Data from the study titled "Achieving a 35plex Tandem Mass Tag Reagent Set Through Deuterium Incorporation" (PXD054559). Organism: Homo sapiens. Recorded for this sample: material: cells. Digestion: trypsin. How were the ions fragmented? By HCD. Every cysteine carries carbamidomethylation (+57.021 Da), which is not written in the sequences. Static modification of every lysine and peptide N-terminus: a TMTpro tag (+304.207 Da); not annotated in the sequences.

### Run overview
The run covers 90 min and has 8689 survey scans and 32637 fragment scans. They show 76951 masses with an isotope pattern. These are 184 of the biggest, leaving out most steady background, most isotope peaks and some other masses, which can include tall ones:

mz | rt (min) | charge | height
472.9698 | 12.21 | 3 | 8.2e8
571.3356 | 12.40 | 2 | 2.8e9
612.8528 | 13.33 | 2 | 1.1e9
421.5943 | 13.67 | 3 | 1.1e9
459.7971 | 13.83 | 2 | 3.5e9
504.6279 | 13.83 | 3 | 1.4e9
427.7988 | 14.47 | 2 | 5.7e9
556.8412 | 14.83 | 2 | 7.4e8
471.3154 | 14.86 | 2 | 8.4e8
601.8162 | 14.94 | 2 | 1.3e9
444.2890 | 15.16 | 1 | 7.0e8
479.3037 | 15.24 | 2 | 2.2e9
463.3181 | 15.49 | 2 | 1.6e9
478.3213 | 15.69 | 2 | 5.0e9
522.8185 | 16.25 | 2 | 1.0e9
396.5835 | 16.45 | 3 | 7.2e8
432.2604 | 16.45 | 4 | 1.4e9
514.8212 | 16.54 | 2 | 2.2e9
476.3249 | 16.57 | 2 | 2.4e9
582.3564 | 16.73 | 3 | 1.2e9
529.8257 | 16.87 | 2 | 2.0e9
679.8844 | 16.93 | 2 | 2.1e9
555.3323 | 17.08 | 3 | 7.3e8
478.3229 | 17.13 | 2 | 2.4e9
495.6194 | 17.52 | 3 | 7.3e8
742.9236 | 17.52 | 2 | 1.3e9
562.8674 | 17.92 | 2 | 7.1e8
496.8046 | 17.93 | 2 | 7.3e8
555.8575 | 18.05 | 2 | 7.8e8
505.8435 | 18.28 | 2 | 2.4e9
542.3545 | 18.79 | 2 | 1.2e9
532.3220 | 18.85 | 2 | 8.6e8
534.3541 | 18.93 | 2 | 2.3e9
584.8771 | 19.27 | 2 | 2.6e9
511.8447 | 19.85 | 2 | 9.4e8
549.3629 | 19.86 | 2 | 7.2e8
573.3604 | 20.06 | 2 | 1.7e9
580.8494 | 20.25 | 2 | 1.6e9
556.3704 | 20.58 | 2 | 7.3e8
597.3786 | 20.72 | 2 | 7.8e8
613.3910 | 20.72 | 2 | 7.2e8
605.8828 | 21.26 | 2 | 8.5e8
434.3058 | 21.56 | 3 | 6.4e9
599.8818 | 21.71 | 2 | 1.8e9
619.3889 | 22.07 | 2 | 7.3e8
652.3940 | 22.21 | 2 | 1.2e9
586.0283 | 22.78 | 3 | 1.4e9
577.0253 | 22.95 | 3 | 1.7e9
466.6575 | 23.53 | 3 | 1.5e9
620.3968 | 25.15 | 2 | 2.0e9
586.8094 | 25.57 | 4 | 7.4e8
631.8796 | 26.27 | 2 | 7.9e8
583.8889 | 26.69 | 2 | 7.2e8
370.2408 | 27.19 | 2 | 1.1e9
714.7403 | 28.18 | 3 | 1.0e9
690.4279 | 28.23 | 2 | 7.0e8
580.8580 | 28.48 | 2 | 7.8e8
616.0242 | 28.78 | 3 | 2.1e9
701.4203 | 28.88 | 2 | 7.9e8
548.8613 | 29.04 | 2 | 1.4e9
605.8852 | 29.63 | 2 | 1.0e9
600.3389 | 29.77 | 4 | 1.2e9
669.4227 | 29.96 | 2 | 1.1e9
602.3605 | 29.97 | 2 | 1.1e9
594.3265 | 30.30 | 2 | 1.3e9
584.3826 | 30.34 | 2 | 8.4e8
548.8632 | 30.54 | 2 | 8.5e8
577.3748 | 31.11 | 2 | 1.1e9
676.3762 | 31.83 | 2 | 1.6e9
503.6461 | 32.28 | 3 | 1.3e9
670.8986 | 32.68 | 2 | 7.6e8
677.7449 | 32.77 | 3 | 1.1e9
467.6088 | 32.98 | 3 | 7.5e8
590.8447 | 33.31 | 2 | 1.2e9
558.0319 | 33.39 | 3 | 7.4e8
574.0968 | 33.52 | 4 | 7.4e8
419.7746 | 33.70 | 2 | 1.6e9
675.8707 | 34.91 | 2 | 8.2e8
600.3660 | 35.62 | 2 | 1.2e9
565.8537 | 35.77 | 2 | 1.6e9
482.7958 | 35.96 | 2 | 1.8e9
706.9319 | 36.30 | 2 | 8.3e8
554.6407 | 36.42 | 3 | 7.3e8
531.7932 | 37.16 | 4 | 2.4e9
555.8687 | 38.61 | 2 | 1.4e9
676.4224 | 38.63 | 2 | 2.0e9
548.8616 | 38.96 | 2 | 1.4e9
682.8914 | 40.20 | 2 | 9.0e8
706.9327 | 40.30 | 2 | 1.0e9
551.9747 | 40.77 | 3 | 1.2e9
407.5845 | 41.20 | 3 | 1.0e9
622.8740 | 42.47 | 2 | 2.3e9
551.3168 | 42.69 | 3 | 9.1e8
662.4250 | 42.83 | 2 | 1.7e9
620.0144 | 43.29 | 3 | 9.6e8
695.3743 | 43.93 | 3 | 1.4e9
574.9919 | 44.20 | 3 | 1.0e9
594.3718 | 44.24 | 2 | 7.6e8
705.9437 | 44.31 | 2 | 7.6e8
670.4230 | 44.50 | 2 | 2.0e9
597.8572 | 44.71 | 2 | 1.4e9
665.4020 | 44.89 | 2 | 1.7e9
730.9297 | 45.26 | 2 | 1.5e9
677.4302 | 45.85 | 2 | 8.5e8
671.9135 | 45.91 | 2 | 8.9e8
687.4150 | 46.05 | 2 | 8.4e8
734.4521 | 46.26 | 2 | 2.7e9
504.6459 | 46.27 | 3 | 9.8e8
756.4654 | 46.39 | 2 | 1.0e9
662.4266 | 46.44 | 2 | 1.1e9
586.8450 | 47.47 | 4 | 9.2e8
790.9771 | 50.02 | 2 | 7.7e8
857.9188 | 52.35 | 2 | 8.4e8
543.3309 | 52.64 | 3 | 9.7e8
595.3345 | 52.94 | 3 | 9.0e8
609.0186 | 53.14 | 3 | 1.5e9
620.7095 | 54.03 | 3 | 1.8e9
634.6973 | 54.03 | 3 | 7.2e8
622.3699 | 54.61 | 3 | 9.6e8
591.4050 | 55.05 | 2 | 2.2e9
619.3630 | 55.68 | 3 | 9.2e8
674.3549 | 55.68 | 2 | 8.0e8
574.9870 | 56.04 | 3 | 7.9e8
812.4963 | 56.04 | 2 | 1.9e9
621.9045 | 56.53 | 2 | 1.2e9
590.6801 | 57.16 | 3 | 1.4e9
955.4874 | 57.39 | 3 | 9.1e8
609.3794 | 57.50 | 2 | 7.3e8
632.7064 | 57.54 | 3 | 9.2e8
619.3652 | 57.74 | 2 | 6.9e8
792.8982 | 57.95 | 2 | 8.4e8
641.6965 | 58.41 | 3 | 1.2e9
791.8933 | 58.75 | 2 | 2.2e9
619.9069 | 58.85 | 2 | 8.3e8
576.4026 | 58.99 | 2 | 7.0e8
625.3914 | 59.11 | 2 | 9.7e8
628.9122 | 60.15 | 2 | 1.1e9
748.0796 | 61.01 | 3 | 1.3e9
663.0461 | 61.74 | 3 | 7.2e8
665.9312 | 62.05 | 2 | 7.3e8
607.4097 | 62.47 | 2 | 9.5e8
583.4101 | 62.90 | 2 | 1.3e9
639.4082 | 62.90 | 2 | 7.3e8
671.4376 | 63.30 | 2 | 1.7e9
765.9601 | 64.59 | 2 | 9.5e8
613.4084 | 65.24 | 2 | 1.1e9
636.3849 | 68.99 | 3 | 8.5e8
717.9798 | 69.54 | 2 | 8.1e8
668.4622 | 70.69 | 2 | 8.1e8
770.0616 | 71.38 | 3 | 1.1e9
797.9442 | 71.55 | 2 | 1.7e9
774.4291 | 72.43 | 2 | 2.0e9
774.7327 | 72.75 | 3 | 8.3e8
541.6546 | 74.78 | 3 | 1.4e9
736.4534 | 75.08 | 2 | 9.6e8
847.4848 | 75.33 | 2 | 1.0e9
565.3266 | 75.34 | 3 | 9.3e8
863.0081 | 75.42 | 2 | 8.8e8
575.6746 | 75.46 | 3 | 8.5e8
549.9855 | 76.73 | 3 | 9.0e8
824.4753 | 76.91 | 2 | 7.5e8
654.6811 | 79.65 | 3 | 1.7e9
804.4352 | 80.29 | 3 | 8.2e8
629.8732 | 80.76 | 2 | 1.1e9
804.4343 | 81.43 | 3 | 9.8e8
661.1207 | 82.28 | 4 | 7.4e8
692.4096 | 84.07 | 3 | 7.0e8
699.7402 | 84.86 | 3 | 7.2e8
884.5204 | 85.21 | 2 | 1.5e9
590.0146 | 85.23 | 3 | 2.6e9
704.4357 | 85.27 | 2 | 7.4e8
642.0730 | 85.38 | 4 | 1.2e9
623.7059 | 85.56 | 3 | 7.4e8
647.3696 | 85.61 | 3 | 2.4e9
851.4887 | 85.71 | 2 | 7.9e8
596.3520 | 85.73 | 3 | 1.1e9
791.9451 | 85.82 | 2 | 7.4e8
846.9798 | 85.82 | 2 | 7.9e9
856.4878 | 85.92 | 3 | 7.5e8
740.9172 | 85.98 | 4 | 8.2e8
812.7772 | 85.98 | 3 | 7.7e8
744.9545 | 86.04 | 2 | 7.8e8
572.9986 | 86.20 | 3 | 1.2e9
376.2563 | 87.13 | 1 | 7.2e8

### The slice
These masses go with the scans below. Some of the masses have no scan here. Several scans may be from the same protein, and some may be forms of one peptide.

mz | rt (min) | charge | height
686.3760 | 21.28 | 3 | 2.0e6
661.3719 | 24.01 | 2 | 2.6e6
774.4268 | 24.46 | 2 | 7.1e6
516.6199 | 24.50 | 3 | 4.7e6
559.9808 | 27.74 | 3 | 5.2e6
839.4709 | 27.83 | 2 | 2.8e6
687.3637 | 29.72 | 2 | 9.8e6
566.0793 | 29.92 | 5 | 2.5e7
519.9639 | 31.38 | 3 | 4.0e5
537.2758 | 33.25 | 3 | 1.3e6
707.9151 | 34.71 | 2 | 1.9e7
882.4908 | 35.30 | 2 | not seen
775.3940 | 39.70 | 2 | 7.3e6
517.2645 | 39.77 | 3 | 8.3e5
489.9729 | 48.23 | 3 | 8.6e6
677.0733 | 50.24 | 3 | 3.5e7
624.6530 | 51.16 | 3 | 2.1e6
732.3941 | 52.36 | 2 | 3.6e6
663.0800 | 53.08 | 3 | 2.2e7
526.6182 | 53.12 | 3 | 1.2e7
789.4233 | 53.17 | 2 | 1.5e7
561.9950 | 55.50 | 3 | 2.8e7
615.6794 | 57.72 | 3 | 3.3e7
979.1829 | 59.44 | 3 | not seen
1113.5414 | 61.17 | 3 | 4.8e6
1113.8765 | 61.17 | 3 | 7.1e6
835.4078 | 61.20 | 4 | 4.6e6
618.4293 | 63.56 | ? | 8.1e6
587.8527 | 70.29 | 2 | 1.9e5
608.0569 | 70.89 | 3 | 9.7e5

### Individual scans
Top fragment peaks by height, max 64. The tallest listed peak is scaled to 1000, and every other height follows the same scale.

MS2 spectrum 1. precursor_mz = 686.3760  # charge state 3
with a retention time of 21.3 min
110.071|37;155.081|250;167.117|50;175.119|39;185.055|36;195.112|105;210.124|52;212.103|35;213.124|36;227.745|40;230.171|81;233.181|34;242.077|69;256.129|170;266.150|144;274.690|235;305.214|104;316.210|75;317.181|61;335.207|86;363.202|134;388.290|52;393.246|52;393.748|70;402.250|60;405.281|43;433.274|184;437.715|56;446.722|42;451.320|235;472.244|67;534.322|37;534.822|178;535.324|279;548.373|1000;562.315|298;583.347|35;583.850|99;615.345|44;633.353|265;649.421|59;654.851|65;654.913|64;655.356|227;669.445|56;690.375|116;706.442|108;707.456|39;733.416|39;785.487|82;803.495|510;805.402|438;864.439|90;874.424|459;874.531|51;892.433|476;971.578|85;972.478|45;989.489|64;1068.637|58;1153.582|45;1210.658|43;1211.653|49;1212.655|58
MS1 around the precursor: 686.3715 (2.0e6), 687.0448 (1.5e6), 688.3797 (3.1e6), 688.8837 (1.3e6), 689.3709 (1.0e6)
Leading candidate: QEAGDSPPPAPGTPK
Confidence: 0.99
Explained peaks: 548.373 is y2, 803.495 is y5, 892.433 is b6, 874.424 is b6-H2O, 805.402 is b5, 562.315 is b2, 633.353 is b3, 155.081 is PG internal, 451.320 is y1, 274.690 is y2^2+, 433.274 is b1, 534.822 is y8^2+, 256.129 is PGT internal, 266.150 is PPA internal, 363.202 is PPPA internal, 690.375 is b4, 706.442 is y4, 195.112 is PP internal, 305.214 is whole tag, 864.439 is a6, 971.578 is y7, 785.487 is y5-H2O, 316.210 is y3-H2O^2+, 989.489 is b7, 402.250 is y5^2+, 649.421 is y3, 1068.637 is y8, 393.246 is y5-H2O^2+, 874.531 is y6, 167.117 is PP-CO internal, 615.345 is b3-H2O, 405.281 is a1, 534.322 is a2, 583.347 is y9^2+

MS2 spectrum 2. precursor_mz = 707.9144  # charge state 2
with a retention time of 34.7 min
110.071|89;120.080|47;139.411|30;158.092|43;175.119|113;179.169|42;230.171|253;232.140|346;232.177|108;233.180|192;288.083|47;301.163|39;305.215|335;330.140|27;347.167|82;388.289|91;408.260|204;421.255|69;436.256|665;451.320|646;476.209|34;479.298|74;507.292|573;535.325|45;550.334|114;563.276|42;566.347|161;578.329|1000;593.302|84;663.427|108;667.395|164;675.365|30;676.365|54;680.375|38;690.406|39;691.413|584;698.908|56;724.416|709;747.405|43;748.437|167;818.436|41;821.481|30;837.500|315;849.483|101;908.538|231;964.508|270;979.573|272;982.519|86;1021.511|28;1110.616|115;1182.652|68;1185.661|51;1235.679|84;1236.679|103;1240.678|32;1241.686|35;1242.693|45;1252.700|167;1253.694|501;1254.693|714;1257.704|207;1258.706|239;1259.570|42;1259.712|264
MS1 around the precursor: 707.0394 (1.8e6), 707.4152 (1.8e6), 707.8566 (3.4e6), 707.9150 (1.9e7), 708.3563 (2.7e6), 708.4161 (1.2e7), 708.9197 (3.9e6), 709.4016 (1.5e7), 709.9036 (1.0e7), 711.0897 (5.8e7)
Leading candidate: MAALGTDK
Confidence: 0.50
Other candidates: MAAIGTDK [0.50]
The sequence fits with Ile and with Leu.
Explained peaks (first sequence): 578.329 is b3, 724.416 is y4, 436.256 is b1, 451.320 is y1, 691.413 is b4, 507.292 is b2, 305.215 is whole tag, 837.500 is y5, 979.573 is y7, 964.508 is b7, 908.538 is y6, 408.260 is a1, 748.437 is b5, 667.395 is y3, 566.347 is y2, 550.334 is a3, 849.483 is b6, 479.298 is a2, 698.908 is p-H2O^2+

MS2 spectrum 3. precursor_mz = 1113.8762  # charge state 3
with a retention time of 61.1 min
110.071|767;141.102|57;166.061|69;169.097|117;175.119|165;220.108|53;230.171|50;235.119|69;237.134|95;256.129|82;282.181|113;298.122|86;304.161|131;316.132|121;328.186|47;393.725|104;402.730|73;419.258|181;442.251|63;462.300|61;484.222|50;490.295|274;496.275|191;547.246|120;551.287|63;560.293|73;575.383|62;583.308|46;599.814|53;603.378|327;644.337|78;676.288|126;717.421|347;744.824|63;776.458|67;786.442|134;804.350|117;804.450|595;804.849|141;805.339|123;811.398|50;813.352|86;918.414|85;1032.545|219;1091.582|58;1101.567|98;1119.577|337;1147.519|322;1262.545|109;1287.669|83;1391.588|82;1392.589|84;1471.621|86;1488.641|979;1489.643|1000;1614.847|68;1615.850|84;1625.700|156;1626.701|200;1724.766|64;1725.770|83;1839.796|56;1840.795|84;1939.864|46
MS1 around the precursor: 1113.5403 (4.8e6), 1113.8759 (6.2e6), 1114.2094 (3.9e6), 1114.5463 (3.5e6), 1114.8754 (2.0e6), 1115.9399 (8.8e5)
Leading candidate: NAINSPMSPALVDVHPEDTQLEENEER picked at isotope +1
Confidence: 0.99
Explained peaks: 1489.643 is y12 13C, 1488.641 is y12, 110.071 is immonium H, 804.450 is b5, 717.421 is b4, 1119.577 is b8, 603.378 is b3, 1147.519 is y9, 490.295 is b2, 1032.545 is b7, 1626.701 is y13 13C, 496.275 is PALVD internal, 419.258 is b1, 175.119 is y1, 1625.700 is y13, 804.849 is y13-H2O^2+ 13C, 786.442 is b5-H2O, 304.161 is y2, 676.288 is y5, 316.132 is SPM internal, 547.246 is y4, 804.350 is y13-H2O^2+, 169.097 is PA internal, 282.181 is PAL internal, 1262.545 is y10, 1101.567 is b8-H2O, 237.134 is VH internal, 813.352 is y13^2+, 1471.621 is y12-NH3, 298.122 is SPM-H2O internal, 918.414 is y7, 1615.850 is b13 13C, 1392.589 is y11 13C, 1840.795 is y15 13C, 1287.669 is b10, 1725.770 is y14 13C, 256.129 is SPA internal, 1391.588 is y11, 235.119 is HP internal, 1614.847 is b13, 776.458 is a5, 1724.766 is y14, 744.824 is y12^2+, 575.383 is a3, 462.300 is a2, 1091.582 is a8, 141.102 is PA-CO internal, 1839.796 is y15, 484.222 is PMSPA internal, 328.186 is LVD internal

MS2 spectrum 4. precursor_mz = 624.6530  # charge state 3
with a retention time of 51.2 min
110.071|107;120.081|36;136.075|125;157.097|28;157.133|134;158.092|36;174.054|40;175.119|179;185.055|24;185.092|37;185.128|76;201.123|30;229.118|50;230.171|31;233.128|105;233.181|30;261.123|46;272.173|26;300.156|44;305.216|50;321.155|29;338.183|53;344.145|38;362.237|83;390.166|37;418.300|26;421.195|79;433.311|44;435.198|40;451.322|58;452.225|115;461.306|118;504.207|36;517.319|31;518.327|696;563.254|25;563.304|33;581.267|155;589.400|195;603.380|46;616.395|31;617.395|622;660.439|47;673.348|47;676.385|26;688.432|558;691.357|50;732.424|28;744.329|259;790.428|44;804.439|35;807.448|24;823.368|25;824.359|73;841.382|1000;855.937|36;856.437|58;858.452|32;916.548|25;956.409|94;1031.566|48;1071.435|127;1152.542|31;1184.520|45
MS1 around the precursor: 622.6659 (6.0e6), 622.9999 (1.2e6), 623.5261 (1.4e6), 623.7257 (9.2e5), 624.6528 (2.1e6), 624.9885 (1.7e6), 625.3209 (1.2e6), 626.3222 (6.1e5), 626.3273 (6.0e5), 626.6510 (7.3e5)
Leading candidate: GVGVALDDPYENYR
Confidence: 0.99
Explained peaks: 841.382 is y6, 518.327 is b3, 617.395 is b4, 688.432 is b5, 744.329 is y5, 589.400 is a4, 175.119 is y1, 581.267 is y4, 157.133 is AL-CO internal, 1071.435 is y8, 136.075 is immonium Y, 461.306 is b2, 452.225 is y3, 233.128 is PY-CO internal, 956.409 is y7, 362.237 is b1, 421.195 is y6^2+, 185.128 is AL internal, 824.359 is y6-NH3, 338.183 is y2, 305.216 is whole tag, 229.118 is LD internal, 1031.566 is b8, 660.439 is a5, 261.123 is PY internal, 1184.520 is y9, 433.311 is a2, 300.156 is ALD internal, 435.198 is y3-NH3, 344.145 is LDD internal, 390.166 is PYE internal, 158.092 is y1-NH3, 504.207 is PYEN internal, 201.123 is LD-CO internal, 321.155 is y2-NH3, 157.097 is VG internal, 563.254 is y4-H2O, 916.548 is b7, 823.368 is y6-H2O

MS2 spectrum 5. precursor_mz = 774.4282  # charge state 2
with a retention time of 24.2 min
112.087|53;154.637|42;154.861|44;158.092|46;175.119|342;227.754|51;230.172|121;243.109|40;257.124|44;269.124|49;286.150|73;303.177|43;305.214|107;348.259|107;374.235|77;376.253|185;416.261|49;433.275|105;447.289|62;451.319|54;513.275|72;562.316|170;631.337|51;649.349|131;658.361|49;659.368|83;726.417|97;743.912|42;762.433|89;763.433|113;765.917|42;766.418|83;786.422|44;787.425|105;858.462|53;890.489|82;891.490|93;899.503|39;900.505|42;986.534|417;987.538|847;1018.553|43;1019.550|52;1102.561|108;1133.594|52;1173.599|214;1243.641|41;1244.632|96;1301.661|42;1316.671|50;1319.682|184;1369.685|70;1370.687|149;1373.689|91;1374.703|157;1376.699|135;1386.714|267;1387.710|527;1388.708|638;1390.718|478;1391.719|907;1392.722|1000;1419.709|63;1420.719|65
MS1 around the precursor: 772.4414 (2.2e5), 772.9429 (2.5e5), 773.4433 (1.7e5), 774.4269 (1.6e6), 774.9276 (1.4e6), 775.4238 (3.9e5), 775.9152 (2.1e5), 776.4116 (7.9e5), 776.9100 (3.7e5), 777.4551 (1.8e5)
Leading candidate: AADSLQQNLQR
Confidence: 0.99
Explained peaks: 986.534 is y8, 175.119 is y1, 376.253 is b1, 562.316 is b3, 649.349 is b4, 305.214 is whole tag, 348.259 is a1, 762.433 is b5, 890.489 is b6, 286.150 is y2-NH3, 513.275 is y4-NH3, 447.289 is b2, 112.087 is immonium R-NH3, 1019.550 is b7 13C, 631.337 is b4-H2O, 416.261 is y3, 658.361 is y5, 158.092 is y1-NH3, 786.422 is y6, 303.177 is y2, 1018.553 is b7, 900.505 is y7 13C, 765.917 is p-NH3^2+, 899.503 is y7

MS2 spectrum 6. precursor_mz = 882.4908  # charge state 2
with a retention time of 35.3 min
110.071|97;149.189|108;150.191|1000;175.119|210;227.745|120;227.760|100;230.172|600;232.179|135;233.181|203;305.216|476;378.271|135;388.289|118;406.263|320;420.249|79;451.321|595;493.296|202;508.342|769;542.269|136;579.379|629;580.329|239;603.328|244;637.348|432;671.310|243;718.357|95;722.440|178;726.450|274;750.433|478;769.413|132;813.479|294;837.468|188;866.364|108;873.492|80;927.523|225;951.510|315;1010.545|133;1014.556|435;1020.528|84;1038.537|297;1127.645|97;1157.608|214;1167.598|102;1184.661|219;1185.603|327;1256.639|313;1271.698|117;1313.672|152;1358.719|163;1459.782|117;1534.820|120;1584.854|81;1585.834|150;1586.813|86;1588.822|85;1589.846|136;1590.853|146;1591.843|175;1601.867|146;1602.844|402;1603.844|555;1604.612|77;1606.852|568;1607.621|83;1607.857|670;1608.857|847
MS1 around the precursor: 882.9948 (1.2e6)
Leading candidate: TSSGLSNSFAGK
Confidence: 0.99
Explained peaks: 508.342 is y2, 579.379 is y3, 451.321 is y1, 750.433 is b5, 305.216 is whole tag, 1014.556 is y7, 637.348 is b4, 1185.603 is b9, 406.263 is b1, 951.510 is b7, 1256.639 is b10, 1038.537 is b8, 813.479 is y5, 726.450 is y4, 580.329 is b3, 927.523 is y6, 1184.661 is y9, 1157.608 is a9, 493.296 is b2, 837.468 is b6, 722.440 is a5, 1358.719 is y11, 1313.672 is b11, 378.271 is a1, 1010.545 is a8, 1271.698 is y10, 1167.598 is b9-H2O, 1127.645 is y8, 1020.528 is b8-H2O, 873.492 is p-H2O^2+

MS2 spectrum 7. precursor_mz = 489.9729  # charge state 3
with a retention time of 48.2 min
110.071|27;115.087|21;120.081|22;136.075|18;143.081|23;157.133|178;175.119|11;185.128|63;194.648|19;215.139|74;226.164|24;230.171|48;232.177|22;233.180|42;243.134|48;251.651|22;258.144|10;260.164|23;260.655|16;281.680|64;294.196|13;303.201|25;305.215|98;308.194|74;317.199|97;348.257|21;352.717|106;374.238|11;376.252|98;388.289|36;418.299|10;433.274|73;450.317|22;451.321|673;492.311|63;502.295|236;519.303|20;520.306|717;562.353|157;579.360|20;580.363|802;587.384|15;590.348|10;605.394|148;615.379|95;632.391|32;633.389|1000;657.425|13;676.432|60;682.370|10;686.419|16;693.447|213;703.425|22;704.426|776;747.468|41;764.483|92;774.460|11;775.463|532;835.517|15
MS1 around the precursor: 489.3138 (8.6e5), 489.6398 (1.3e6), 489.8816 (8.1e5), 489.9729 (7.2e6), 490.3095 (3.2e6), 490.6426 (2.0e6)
Leading candidate: AGSLAALEK
Confidence: 0.99
Explained peaks: 633.389 is b4, 580.363 is y2, 704.426 is b5, 520.306 is b3, 451.321 is y1, 775.463 is b6, 502.295 is b3-H2O, 693.447 is y3, 157.133 is LA-CO internal, 562.353 is y2-H2O, 605.394 is a4, 376.252 is b1, 305.215 is whole tag, 615.379 is b4-H2O, 764.483 is y4, 215.139 is LE-CO internal, 433.274 is b2, 281.680 is y2-H2O^2+, 185.128 is LA internal, 492.311 is a3, 676.432 is a5, 243.134 is LE internal, 747.468 is a6, 226.164 is y1^2+, 143.081 is AA internal, 348.257 is a1, 115.087 is AA-CO internal, 686.419 is b5-H2O, 835.517 is y5, 258.144 is GSL internal

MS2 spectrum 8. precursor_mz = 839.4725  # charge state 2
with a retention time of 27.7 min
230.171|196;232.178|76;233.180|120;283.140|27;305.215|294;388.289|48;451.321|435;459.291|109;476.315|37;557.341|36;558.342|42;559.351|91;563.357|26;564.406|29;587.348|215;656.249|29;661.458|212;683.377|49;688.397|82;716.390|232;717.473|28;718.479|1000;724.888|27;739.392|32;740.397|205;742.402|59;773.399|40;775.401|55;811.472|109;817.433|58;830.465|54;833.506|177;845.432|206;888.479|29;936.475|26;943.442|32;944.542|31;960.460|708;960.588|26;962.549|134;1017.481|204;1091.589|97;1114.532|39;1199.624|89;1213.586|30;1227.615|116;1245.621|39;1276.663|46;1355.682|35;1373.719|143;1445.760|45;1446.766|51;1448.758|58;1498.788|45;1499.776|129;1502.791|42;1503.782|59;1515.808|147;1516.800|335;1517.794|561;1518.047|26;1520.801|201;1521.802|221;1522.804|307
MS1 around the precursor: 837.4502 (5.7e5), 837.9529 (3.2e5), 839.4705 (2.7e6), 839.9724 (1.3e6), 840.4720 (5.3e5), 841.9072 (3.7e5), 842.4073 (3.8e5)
Leading candidate: PGQEEDGPLK
Confidence: 0.99
Explained peaks: 718.479 is y4, 960.460 is b6, 451.321 is y1, 305.215 is whole tag, 716.390 is b4, 587.348 is b3, 661.458 is y3, 845.432 is b5, 1017.481 is b7, 833.506 is y5, 962.549 is y6, 1227.615 is b9, 459.291 is b2, 1091.589 is y7, 559.351 is a3, 1199.624 is a9, 688.397 is a4, 817.433 is a5, 830.465 is p-H2O^2+, 1276.663 is y9, 1114.532 is b8, 944.542 is y6-H2O, 564.406 is y2

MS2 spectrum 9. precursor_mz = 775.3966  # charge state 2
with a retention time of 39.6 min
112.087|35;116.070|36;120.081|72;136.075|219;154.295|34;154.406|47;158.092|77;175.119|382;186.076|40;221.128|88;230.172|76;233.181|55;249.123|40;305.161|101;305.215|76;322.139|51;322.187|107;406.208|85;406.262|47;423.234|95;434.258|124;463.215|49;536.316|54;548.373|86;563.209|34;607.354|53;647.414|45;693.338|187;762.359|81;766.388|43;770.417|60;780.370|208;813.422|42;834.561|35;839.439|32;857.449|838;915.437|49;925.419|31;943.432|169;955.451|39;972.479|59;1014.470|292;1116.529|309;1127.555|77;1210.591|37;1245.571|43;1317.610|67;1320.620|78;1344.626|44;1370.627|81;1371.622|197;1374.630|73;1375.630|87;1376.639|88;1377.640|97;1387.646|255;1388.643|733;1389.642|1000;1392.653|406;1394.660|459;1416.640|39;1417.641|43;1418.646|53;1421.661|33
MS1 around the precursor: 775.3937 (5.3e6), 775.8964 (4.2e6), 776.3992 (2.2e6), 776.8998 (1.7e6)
Leading candidate: EGSDSYAITFR
Confidence: 0.99
Explained peaks: 857.449 is y7, 175.119 is y1, 1116.529 is y10, 1014.470 is b7, 136.075 is immonium Y, 780.370 is b5, 693.338 is b4, 943.432 is b6, 434.258 is b1, 322.187 is y2, 305.161 is y2-NH3, 423.234 is y3, 221.128 is TF-CO internal, 406.208 is y3-NH3, 762.359 is b5-H2O, 158.092 is y1-NH3, 1127.555 is b8, 305.215 is whole tag, 120.081 is immonium F, 770.417 is y6, 972.479 is y8, 536.316 is y4, 607.354 is y5, 322.139 is SYA internal, 915.437 is a6, 406.262 is a1, 766.388 is p-H2O^2+, 249.123 is TF internal, 955.451 is y8-NH3, 1210.591 is b9-H2O, 112.087 is immonium R-NH3, 839.439 is y7-H2O, 925.419 is b6-H2O

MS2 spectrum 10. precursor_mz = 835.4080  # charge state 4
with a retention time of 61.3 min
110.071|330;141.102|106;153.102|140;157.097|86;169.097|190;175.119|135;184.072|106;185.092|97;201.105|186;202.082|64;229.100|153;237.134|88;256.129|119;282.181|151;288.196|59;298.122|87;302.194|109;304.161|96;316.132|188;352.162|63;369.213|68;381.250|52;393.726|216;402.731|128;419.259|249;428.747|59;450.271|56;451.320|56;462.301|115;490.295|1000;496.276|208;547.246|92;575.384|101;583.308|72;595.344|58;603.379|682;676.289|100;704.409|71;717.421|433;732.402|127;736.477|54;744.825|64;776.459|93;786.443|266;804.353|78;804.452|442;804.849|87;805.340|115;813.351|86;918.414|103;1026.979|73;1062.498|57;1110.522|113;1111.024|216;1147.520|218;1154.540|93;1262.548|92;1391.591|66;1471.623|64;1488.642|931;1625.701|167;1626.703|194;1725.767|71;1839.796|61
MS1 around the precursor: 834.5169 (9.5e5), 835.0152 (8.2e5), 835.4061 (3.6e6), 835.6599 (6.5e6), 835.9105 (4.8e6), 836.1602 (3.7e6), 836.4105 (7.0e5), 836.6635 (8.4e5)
Leading candidate: NAINSPMSPALVDVHPEDTQLEENEER
Confidence: 0.99
Explained peaks: 490.295 is b2, 1488.642 is y12, 603.379 is b3, 804.452 is b5, 717.421 is b4, 110.071 is immonium H, 786.443 is b5-H2O, 419.259 is b1, 1147.520 is y9, 1111.024 is y19^2+ 13C, 496.276 is PALVD internal, 1626.703 is y13 13C, 169.097 is PA internal, 316.132 is SPM internal, 201.105 is PM-CO internal, 1625.701 is y13, 229.100 is PM internal, 282.181 is PAL internal, 175.119 is y1, 256.129 is SPA internal, 462.301 is a2, 1110.522 is y19^2+, 184.072 is NS-H2O internal, 141.102 is PA-CO internal, 918.414 is y7, 575.384 is a3, 676.289 is y5, 185.092 is SP internal, 304.161 is y2, 776.459 is a5, 1262.548 is y10, 547.246 is y4, 237.134 is VH internal, 804.849 is y13-NH3^2+, 298.122 is SPM-H2O internal, 813.351 is y13^2+, 157.097 is SP-CO internal, 804.353 is y13-H2O^2+, 369.213 is SPAL internal, 1391.591 is y11, 1471.623 is y12-NH3, 202.082 is NS internal, 744.825 is y12^2+, 352.162 is DVH internal, 1839.796 is y15, 595.344 is PALVDV internal, 381.250 is PALV internal

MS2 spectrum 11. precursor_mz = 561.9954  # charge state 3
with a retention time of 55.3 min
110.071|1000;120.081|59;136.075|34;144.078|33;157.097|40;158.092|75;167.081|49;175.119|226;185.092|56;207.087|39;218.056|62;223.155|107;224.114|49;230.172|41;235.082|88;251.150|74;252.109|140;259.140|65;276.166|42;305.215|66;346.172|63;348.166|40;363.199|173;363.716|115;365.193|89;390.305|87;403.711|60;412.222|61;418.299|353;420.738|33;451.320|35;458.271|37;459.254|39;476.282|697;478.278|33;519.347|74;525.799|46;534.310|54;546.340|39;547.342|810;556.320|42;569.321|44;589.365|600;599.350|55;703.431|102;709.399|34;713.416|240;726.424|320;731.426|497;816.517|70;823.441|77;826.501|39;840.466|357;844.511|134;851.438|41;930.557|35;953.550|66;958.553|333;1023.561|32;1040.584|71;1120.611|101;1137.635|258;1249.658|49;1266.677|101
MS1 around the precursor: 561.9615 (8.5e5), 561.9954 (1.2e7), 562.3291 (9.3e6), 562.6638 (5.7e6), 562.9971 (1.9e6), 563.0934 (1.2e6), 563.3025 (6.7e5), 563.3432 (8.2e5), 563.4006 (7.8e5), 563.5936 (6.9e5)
Leading candidate: IEPSINHILSTR
Confidence: 0.99
Explained peaks: 110.071 is immonium H, 547.342 is b2, 476.282 is y4, 589.365 is y5, 731.426 is b4, 840.466 is y7, 418.299 is b1, 958.553 is b6, 726.424 is y6, 1137.635 is y10, 713.416 is b4-H2O, 175.119 is y1, 363.199 is y3, 252.109 is NH internal, 844.511 is b5, 363.716 is y6^2+, 223.155 is HI-CO internal, 703.431 is a4, 1120.611 is y10-NH3, 1266.677 is y11, 365.193 is INH internal, 390.305 is a1, 823.441 is y7-NH3, 158.092 is y1-NH3, 519.347 is a2, 251.150 is HI internal, 1040.584 is y9, 816.517 is a5, 953.550 is y8, 305.215 is whole tag, 259.140 is y2-NH3, 346.172 is y3-NH3, 412.222 is y7-NH3^2+, 185.092 is PS internal, 167.081 is PS-H2O internal, 224.114 is NH-CO internal, 1249.658 is y11-NH3, 569.321 is y10^2+, 276.166 is y2, 556.320 is p-NH3^3+, 157.097 is PS-CO internal, 459.254 is y4-NH3, 826.501 is b5-H2O, 458.271 is y4-H2O, 930.557 is a6, 709.399 is y6-NH3, 478.278 is INHI internal, 420.738 is y7^2+, 1023.561 is y9-NH3

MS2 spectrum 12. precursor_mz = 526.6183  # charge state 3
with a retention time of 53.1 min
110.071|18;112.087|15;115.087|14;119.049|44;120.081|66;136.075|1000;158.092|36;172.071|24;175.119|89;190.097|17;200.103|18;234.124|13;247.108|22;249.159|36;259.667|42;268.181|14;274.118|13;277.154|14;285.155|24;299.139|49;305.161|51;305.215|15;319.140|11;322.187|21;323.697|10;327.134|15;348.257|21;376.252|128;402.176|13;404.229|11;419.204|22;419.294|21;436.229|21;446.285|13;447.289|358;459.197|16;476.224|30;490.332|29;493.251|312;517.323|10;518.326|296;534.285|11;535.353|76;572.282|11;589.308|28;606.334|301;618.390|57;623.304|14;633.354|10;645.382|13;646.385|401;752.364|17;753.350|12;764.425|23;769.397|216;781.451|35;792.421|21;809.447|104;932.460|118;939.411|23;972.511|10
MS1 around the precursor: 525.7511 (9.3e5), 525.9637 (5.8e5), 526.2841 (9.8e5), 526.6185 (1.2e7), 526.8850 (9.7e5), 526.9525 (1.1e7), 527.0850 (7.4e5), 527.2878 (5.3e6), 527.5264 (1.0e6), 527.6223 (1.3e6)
Leading candidate: AAAQYYLGNFR
Confidence: 0.99
Explained peaks: 136.075 is immonium Y, 646.385 is b4, 447.289 is b2, 493.251 is y4, 606.334 is y5, 518.326 is b3, 769.397 is y6, 376.252 is b1, 932.460 is y7, 809.447 is b5, 175.119 is y1, 120.081 is immonium F, 618.390 is a4, 305.161 is y2-NH3, 299.139 is YY-CO internal, 249.159 is YL-CO internal, 158.092 is y1-NH3, 781.451 is a5, 476.224 is y4-NH3, 490.332 is a3, 589.308 is y5-NH3, 285.155 is LGN internal, 172.071 is GN internal, 419.204 is y3-NH3, 436.229 is y3, 348.257 is a1, 792.421 is b5-NH3, 419.294 is a2, 322.187 is y2, 200.103 is AQ internal, 752.364 is y6-NH3, 112.087 is immonium R-NH3, 327.134 is YY internal, 305.215 is whole tag, 277.154 is YL internal, 319.140 is GNF internal, 972.511 is b6

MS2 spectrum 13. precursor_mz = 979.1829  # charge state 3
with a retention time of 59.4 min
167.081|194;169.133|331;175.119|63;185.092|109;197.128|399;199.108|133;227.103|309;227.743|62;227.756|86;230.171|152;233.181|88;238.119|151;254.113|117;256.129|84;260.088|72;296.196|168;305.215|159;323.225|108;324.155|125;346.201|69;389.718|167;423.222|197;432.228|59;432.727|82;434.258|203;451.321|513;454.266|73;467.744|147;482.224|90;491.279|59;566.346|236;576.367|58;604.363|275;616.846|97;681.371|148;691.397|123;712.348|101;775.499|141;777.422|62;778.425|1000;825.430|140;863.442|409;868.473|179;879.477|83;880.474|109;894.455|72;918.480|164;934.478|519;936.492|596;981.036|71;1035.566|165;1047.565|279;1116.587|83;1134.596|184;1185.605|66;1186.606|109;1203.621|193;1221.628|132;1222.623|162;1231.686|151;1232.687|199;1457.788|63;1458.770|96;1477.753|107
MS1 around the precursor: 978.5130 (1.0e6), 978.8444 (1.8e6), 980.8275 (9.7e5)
Leading candidate: EGLSGDALSSPSAPEPVVGTPDDK picked at isotope +2
Confidence: 0.99
Explained peaks: 778.425 is y4, 936.492 is y6, 934.478 is b7, 451.321 is y1, 863.442 is b6, 197.128 is PV internal, 169.133 is PV-CO internal, 227.103 is PE internal, 1047.565 is b8, 604.363 is b3, 566.346 is y2, 434.258 is b1, 1232.687 is y9 13C, 423.222 is PEPV internal, 167.081 is SP-H2O internal, 1203.621 is b10-H2O, 1134.596 is b9, 296.196 is PVV internal, 389.718 is y4^2+, 1035.566 is y7, 918.480 is y6-H2O, 1222.623 is b10 13C, 305.215 is whole tag, 238.119 is PSA-H2O internal, 1231.686 is y9, 681.371 is y3, 199.108 is TP internal, 1221.628 is b10, 324.155 is PEP internal, 691.397 is b4, 880.474 is y5 13C, 185.092 is SP internal, 482.224 is PSAPE internal, 256.129 is PSA internal, 1116.587 is b9-H2O, 879.477 is y5, 454.266 is PVVGT internal, 260.088 is SGD internal, 1457.788 is y11, 491.279 is b2, 576.367 is a3

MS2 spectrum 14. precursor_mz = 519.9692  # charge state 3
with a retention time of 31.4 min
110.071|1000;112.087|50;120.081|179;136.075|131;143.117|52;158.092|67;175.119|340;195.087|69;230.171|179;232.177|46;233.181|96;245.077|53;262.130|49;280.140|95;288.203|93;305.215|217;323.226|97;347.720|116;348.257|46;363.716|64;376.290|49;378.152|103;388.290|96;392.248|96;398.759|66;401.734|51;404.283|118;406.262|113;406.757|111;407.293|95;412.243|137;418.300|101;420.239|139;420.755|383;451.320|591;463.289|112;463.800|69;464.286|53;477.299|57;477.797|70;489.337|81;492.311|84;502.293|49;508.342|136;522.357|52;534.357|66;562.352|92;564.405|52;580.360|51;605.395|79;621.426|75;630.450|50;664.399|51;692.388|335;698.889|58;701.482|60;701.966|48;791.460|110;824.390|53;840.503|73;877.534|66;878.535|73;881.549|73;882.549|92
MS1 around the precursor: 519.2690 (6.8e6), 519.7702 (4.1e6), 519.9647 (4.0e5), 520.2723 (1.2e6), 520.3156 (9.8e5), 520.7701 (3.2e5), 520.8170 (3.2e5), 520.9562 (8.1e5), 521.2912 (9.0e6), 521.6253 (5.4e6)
Leading candidate: no peptide assigned

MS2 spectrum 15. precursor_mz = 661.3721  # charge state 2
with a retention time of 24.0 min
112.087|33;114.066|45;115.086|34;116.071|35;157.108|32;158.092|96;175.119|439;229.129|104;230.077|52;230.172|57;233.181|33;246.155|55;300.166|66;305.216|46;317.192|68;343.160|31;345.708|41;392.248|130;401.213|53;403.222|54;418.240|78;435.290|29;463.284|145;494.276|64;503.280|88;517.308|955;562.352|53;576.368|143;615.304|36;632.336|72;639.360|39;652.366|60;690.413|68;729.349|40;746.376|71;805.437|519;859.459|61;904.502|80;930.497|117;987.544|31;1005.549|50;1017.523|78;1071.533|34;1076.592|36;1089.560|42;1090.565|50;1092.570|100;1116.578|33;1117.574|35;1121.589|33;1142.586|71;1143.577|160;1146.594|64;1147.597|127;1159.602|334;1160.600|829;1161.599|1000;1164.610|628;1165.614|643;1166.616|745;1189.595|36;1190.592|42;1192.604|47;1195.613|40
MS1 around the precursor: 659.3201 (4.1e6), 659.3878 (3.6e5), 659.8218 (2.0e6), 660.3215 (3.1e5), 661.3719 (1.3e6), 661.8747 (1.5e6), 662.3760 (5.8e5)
Leading candidate: SALNDVTAAR
Confidence: 0.99
Explained peaks: 517.308 is y5, 805.437 is b5, 175.119 is y1, 463.284 is b2, 576.368 is b3, 392.248 is b1, 930.497 is y9, 229.129 is y2-NH3, 158.092 is y1-NH3, 904.502 is b6, 418.240 is y4, 632.336 is y6, 746.376 is y7, 690.413 is b4, 317.192 is y3, 300.166 is y3-NH3, 859.459 is y8, 652.366 is p-H2O^2+, 246.155 is y2, 401.213 is y4-NH3, 1005.549 is b7, 305.216 is whole tag, 729.349 is y7-NH3, 615.304 is y6-NH3, 1076.592 is b8, 112.087 is immonium R-NH3, 157.108 is y1-H2O, 987.544 is b7-H2O, 343.160 is LND internal, 435.290 is a2

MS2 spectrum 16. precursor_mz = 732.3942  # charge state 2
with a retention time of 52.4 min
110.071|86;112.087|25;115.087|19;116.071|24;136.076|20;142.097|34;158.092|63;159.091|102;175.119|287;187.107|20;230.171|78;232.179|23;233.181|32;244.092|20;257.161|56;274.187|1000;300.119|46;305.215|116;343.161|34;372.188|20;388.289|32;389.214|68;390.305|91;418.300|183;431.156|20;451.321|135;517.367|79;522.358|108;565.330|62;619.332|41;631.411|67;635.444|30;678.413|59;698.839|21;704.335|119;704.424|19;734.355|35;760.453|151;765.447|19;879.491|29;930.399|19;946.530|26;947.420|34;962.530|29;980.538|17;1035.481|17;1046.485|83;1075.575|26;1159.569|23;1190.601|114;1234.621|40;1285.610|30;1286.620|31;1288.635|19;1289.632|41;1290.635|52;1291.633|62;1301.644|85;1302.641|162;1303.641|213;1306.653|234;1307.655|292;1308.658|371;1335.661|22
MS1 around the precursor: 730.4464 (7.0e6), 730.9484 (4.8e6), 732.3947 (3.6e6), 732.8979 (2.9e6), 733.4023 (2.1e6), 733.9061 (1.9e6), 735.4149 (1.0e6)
Leading candidate: IVNEWEDVR
Confidence: 0.99
Explained peaks: 274.187 is y2, 175.119 is y1, 418.300 is b1, 760.453 is b4, 704.335 is y5, 305.215 is whole tag, 1190.601 is b7, 159.091 is immonium W, 390.305 is a1, 1046.485 is y8, 517.367 is b2, 389.214 is y3, 631.411 is b3, 158.092 is y1-NH3, 257.161 is y2-NH3, 947.420 is y7, 343.161 is VNE internal, 1075.575 is b6, 946.530 is b5, 112.087 is immonium R-NH3, 372.188 is y3-NH3, 431.156 is WED internal, 244.092 is NE internal, 930.399 is y7-NH3

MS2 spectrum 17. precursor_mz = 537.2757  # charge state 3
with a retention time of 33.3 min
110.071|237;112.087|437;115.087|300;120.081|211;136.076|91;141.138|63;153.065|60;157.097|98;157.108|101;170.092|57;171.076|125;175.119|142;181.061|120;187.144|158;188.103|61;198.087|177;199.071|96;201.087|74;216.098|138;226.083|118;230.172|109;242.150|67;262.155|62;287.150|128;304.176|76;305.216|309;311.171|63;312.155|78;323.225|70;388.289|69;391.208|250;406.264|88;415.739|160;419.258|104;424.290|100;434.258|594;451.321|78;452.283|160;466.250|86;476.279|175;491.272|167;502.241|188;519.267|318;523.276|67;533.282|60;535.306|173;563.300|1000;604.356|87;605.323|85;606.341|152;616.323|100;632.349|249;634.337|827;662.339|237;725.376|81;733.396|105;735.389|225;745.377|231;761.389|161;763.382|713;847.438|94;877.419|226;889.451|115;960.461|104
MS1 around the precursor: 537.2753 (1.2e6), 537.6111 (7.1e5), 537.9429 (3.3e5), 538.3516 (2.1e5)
Leading candidate: EEAENTLQS(-18.01)FR
Confidence: 0.50
Explained peaks: 563.300 is b2, 634.337 is b3, 763.382 is b4, 434.258 is b1, 112.087 is immonium R-NH3, 519.267 is y4, 305.216 is whole tag, 391.208 is y3, 632.349 is y5, 745.377 is b4-H2O, 877.419 is b5, 120.081 is immonium F, 502.241 is y4-NH3, 198.087 is QS(-18.01) internal, 535.306 is a2, 606.341 is a3, 175.119 is y1, 216.098 is NT internal, 733.396 is y6, 960.461 is b6-H2O, 157.108 is y1-H2O, 616.323 is b3-H2O, 847.438 is y7, 406.264 is a1, 304.176 is y2-H2O, 201.087 is EA internal, 242.150 is LQ internal, 311.171 is LQS(-18.01) internal, 188.103 is NT-CO internal, 170.092 is QS(-18.01)-CO internal

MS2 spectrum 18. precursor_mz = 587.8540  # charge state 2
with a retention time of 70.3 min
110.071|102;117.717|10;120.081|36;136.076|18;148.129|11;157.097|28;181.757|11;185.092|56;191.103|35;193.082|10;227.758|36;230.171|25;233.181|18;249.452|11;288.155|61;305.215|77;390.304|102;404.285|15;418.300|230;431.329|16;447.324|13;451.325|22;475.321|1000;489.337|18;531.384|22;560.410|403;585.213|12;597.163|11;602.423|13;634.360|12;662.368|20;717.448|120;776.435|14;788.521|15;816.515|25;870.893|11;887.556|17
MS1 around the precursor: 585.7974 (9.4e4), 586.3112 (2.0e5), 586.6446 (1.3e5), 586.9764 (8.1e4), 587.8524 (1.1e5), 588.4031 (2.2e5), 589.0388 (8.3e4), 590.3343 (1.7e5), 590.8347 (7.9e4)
Leading candidate: not identified

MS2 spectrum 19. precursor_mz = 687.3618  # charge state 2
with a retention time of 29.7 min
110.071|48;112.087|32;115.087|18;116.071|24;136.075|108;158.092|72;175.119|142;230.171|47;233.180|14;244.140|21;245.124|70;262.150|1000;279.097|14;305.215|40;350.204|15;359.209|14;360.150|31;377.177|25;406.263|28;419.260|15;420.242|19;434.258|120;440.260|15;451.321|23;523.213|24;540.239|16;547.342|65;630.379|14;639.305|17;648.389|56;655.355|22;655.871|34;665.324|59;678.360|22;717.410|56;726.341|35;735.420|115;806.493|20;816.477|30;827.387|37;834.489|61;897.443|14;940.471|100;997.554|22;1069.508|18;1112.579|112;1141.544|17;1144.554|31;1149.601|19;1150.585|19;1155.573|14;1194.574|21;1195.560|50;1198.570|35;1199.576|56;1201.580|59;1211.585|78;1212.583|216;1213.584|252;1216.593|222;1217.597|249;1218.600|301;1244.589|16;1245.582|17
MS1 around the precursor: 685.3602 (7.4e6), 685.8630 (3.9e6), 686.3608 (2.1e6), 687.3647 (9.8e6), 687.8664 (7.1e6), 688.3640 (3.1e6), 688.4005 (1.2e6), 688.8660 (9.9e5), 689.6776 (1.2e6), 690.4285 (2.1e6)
Leading candidate: ELTSVYDSR
Confidence: 0.90
Explained peaks: 262.150 is y2, 175.119 is y1, 434.258 is b1, 735.420 is b4, 1112.579 is b7, 136.075 is immonium Y, 940.471 is y8, 158.092 is y1-NH3, 245.124 is y2-NH3, 547.342 is b2, 834.489 is b5, 648.389 is b3, 717.410 is b4-H2O, 305.215 is whole tag, 827.387 is y7, 726.341 is y6, 112.087 is immonium R-NH3, 360.150 is y3-NH3, 816.477 is b5-H2O, 406.263 is a1, 377.177 is y3, 523.213 is y4-NH3, 997.554 is b6, 678.360 is p-H2O^2+, 244.140 is y2-H2O, 806.493 is a5, 639.305 is y5, 540.239 is y4, 279.097 is YD internal, 630.379 is b3-H2O

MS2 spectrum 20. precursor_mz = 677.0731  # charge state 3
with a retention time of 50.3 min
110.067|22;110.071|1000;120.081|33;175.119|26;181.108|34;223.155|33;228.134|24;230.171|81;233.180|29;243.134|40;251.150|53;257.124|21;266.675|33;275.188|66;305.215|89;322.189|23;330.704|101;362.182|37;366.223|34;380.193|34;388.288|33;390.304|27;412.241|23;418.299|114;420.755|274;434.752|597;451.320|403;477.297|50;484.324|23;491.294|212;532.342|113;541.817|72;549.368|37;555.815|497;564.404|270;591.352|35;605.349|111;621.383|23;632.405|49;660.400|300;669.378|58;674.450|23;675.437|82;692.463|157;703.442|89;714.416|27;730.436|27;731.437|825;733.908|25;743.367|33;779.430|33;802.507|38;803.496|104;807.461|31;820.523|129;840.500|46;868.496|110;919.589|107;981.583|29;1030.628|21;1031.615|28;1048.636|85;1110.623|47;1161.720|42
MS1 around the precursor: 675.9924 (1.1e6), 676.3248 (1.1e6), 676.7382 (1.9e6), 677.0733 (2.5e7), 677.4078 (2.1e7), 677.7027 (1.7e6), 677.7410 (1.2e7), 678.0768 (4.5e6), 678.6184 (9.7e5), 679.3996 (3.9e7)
Leading candidate: LNQAHLEVQQLK
Confidence: 0.99
Explained peaks: 110.071 is immonium H, 731.437 is b4, 434.752 is b5^2+, 555.815 is b7^2+, 451.320 is y1, 660.400 is b3, 564.404 is y2, 491.294 is b6^2+, 692.463 is y3, 820.523 is y4, 418.299 is b1, 532.342 is b2, 605.349 is b8^2+, 868.496 is b5, 919.589 is y5, 803.496 is y4-NH3, 305.215 is whole tag, 703.442 is a4, 1048.636 is y6, 675.437 is y3-NH3, 669.378 is b9^2+, 251.150 is HL internal, 632.405 is a3, 1110.623 is b7, 840.500 is a5, 1161.720 is y7, 243.134 is LE internal, 802.507 is y4-H2O, 362.182 is HLE-H2O internal, 380.193 is HLE internal, 223.155 is HL-CO internal, 981.583 is b6, 1031.615 is y6-NH3, 714.416 is b4-NH3, 390.304 is a1, 228.134 is VQ internal, 674.450 is y3-H2O, 322.189 is AHL internal, 1030.628 is y6-H2O, 257.124 is QQ internal

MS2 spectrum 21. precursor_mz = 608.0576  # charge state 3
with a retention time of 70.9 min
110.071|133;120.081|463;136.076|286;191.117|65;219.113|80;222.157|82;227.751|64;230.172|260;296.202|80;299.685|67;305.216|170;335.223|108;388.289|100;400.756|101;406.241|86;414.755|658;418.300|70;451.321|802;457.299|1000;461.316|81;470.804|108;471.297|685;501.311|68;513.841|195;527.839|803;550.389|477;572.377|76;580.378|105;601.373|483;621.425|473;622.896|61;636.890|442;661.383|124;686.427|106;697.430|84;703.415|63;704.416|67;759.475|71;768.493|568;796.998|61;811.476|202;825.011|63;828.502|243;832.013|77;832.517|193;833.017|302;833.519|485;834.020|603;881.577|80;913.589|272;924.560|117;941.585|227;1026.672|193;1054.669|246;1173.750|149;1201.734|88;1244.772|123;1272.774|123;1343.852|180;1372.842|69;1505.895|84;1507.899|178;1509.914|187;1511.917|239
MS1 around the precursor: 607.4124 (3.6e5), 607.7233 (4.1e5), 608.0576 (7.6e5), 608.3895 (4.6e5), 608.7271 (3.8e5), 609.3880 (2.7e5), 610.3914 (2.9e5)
Leading candidate: RGPVNIIFAVK
Confidence: 0.99
Explained peaks: 527.839 is b7^2+, 451.321 is y1, 471.297 is b6^2+, 414.755 is b5^2+, 768.493 is y4, 601.373 is b8^2+, 550.389 is y2, 621.425 is y3, 120.081 is immonium F, 636.890 is b9^2+, 913.589 is a6, 1054.669 is b7, 828.502 is b5, 941.585 is b6, 811.476 is b5-NH3, 1026.672 is a7, 305.216 is whole tag, 1173.750 is a8, 1272.774 is b9, 1244.772 is a9, 924.560 is b6-NH3, 686.427 is b10^2+, 1201.734 is b8, 406.241 is b5-NH3^2+, 697.430 is b4-NH3, 461.316 is b1, 881.577 is y5, 219.113 is FA internal, 501.311 is b2-NH3, 299.685 is b3-NH3^2+, 191.117 is FA-CO internal

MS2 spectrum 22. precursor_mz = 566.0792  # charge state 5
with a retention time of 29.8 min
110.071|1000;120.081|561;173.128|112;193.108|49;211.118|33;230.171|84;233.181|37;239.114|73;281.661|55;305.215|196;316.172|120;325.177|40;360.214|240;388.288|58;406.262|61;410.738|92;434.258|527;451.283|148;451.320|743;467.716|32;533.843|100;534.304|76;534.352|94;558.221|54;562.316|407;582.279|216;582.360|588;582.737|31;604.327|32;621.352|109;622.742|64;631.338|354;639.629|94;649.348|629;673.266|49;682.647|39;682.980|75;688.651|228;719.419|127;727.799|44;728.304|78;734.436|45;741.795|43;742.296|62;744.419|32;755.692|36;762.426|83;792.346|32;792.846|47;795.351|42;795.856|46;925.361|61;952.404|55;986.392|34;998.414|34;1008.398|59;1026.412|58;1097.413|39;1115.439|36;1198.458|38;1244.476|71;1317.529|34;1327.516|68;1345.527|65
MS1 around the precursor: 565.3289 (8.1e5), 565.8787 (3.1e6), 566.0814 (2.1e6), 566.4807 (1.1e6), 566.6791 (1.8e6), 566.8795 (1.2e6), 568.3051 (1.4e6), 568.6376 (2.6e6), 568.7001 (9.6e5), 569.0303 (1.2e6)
Leading candidate: EQSIFGDHRDEEEETHMK picked at isotope +1
Confidence: 0.99
Explained peaks: 110.071 is immonium H, 451.320 is y1, 649.348 is b3, 582.360 is y2, 120.081 is immonium F, 434.258 is b1, 562.316 is b2, 631.338 is b3-H2O, 360.214 is y3^2+, 688.651 is y14^3+, 582.279 is y11^3+, 305.215 is whole tag, 719.419 is y3, 621.352 is a3, 639.629 is y13^3+, 410.738 is y4^2+, 762.426 is b4, 239.114 is TH internal, 406.262 is a1, 734.436 is a4, 211.118 is TH-CO internal, 744.419 is b4-H2O

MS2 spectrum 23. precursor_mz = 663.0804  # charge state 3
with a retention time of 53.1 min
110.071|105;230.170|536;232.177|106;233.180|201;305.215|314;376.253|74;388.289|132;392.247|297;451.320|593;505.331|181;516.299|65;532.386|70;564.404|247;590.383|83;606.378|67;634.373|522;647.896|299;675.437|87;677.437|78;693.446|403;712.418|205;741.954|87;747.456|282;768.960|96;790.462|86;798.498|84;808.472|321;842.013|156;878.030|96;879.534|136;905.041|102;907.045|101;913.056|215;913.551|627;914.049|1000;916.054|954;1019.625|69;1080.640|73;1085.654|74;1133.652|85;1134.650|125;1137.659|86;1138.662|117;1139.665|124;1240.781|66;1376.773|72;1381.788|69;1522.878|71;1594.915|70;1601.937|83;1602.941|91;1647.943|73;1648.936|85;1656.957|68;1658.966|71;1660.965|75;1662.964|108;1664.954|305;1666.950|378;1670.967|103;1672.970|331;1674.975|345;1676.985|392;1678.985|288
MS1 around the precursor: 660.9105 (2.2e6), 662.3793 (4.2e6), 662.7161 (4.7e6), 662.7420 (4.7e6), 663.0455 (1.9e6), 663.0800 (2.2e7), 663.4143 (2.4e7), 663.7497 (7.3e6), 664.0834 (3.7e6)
Leading candidate: SIEIKDELK
Confidence: 0.99
Explained peaks: 451.320 is y1, 634.373 is b3, 693.446 is y3, 808.472 is y4, 305.215 is whole tag, 647.896 is b6^2+, 392.247 is b1, 747.456 is b4, 564.404 is y2, 712.418 is b7^2+, 505.331 is b2, 768.960 is b8^2+, 741.954 is y7^2+, 675.437 is y3-H2O, 790.462 is y4-H2O, 798.498 is y8^2+, 590.383 is b5^2+, 677.437 is y6^2+, 606.378 is a3, 1240.781 is y5

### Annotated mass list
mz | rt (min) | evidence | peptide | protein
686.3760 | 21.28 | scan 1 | QEAGDSPPPAPGTPK | TAF6
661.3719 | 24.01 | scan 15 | SALNDVTAAR | TTC4
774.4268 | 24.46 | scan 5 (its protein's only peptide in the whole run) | AADSLQQNLQR | KNOP1 (rests on one peptide)
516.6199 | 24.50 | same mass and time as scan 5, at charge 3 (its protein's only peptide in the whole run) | AADSLQQNLQR | KNOP1 (rests on one peptide)
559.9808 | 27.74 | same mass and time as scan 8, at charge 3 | PGQEEDGPLK | TAF6
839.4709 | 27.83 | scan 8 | PGQEEDGPLK | TAF6
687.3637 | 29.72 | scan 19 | ELTSVYDSR | SENP1
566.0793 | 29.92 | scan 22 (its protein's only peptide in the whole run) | EQSIFGDHRDEEEETHMK picked at isotope +1 | DBN1 (rests on one peptide)
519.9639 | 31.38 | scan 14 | unlabelled | -
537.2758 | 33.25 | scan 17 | EEAENTLQS(-18.01)FR (uncertain) | VIM, if the peptide is right
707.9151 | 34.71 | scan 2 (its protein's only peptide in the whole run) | MAALGTDK (I or L uncertain) | TCF12 (or a close relative) (rests on one peptide)
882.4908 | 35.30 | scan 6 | TSSGLSNSFAGK | SENP1
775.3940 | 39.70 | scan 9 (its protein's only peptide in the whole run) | EGSDSYAITFR | PLCG2 (rests on one peptide)
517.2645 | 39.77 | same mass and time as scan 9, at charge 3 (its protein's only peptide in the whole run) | EGSDSYAITFR | PLCG2 (rests on one peptide)
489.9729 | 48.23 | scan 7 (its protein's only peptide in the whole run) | AGSLAALEK | SMTN (rests on one peptide)
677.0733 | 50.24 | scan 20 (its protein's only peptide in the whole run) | LNQAHLEVQQLK | ODF2 (rests on one peptide)
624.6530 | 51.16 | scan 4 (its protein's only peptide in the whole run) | GVGVALDDPYENYR | CHERP (rests on one peptide)
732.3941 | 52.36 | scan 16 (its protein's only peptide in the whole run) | IVNEWEDVR | EVI5 (rests on one peptide)
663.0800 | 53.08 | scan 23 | SIEIKDELK | C5orf24
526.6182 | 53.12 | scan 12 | AAAQYYLGNFR | TTC4
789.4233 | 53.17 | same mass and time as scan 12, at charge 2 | AAAQYYLGNFR | TTC4
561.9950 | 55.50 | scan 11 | IEPSINHILSTR | BUB1B
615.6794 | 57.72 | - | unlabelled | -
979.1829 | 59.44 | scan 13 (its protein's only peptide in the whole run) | EGLSGDALSSPSAPEPVVGTPDDK picked at isotope +2 | SEC14L1 (rests on one peptide)
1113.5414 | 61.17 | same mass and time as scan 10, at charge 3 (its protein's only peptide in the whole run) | NAINSPMSPALVDVHPEDTQLEENEER | PARVB (rests on one peptide)
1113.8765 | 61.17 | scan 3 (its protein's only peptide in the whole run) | NAINSPMSPALVDVHPEDTQLEENEER picked at isotope +1 | PARVB (rests on one peptide)
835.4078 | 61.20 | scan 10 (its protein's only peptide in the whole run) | NAINSPMSPALVDVHPEDTQLEENEER | PARVB (rests on one peptide)
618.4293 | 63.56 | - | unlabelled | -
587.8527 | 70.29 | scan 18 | unlabelled | -
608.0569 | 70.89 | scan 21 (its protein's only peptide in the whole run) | RGPVNIIFAVK | KIAA1549 (rests on one peptide)

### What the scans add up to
- Scans 1 and 8: 2 peptides of Transcription initiation factor TFIID subunit 6 (TAF6, P49848). These scans cover residues 170-179 and 648-662 of its 677 residues.
- Scans 6 and 19: 2 peptides of Sentrin-specific protease 1 (SENP1, Q9P0U3). These scans cover residues 125-136 and 344-352 of its 644 residues.
- Scans 12 and 15: 2 peptides of Tetratricopeptide repeat protein 4 (TTC4, O95801). These scans cover residues 124-144 of its 387 residues.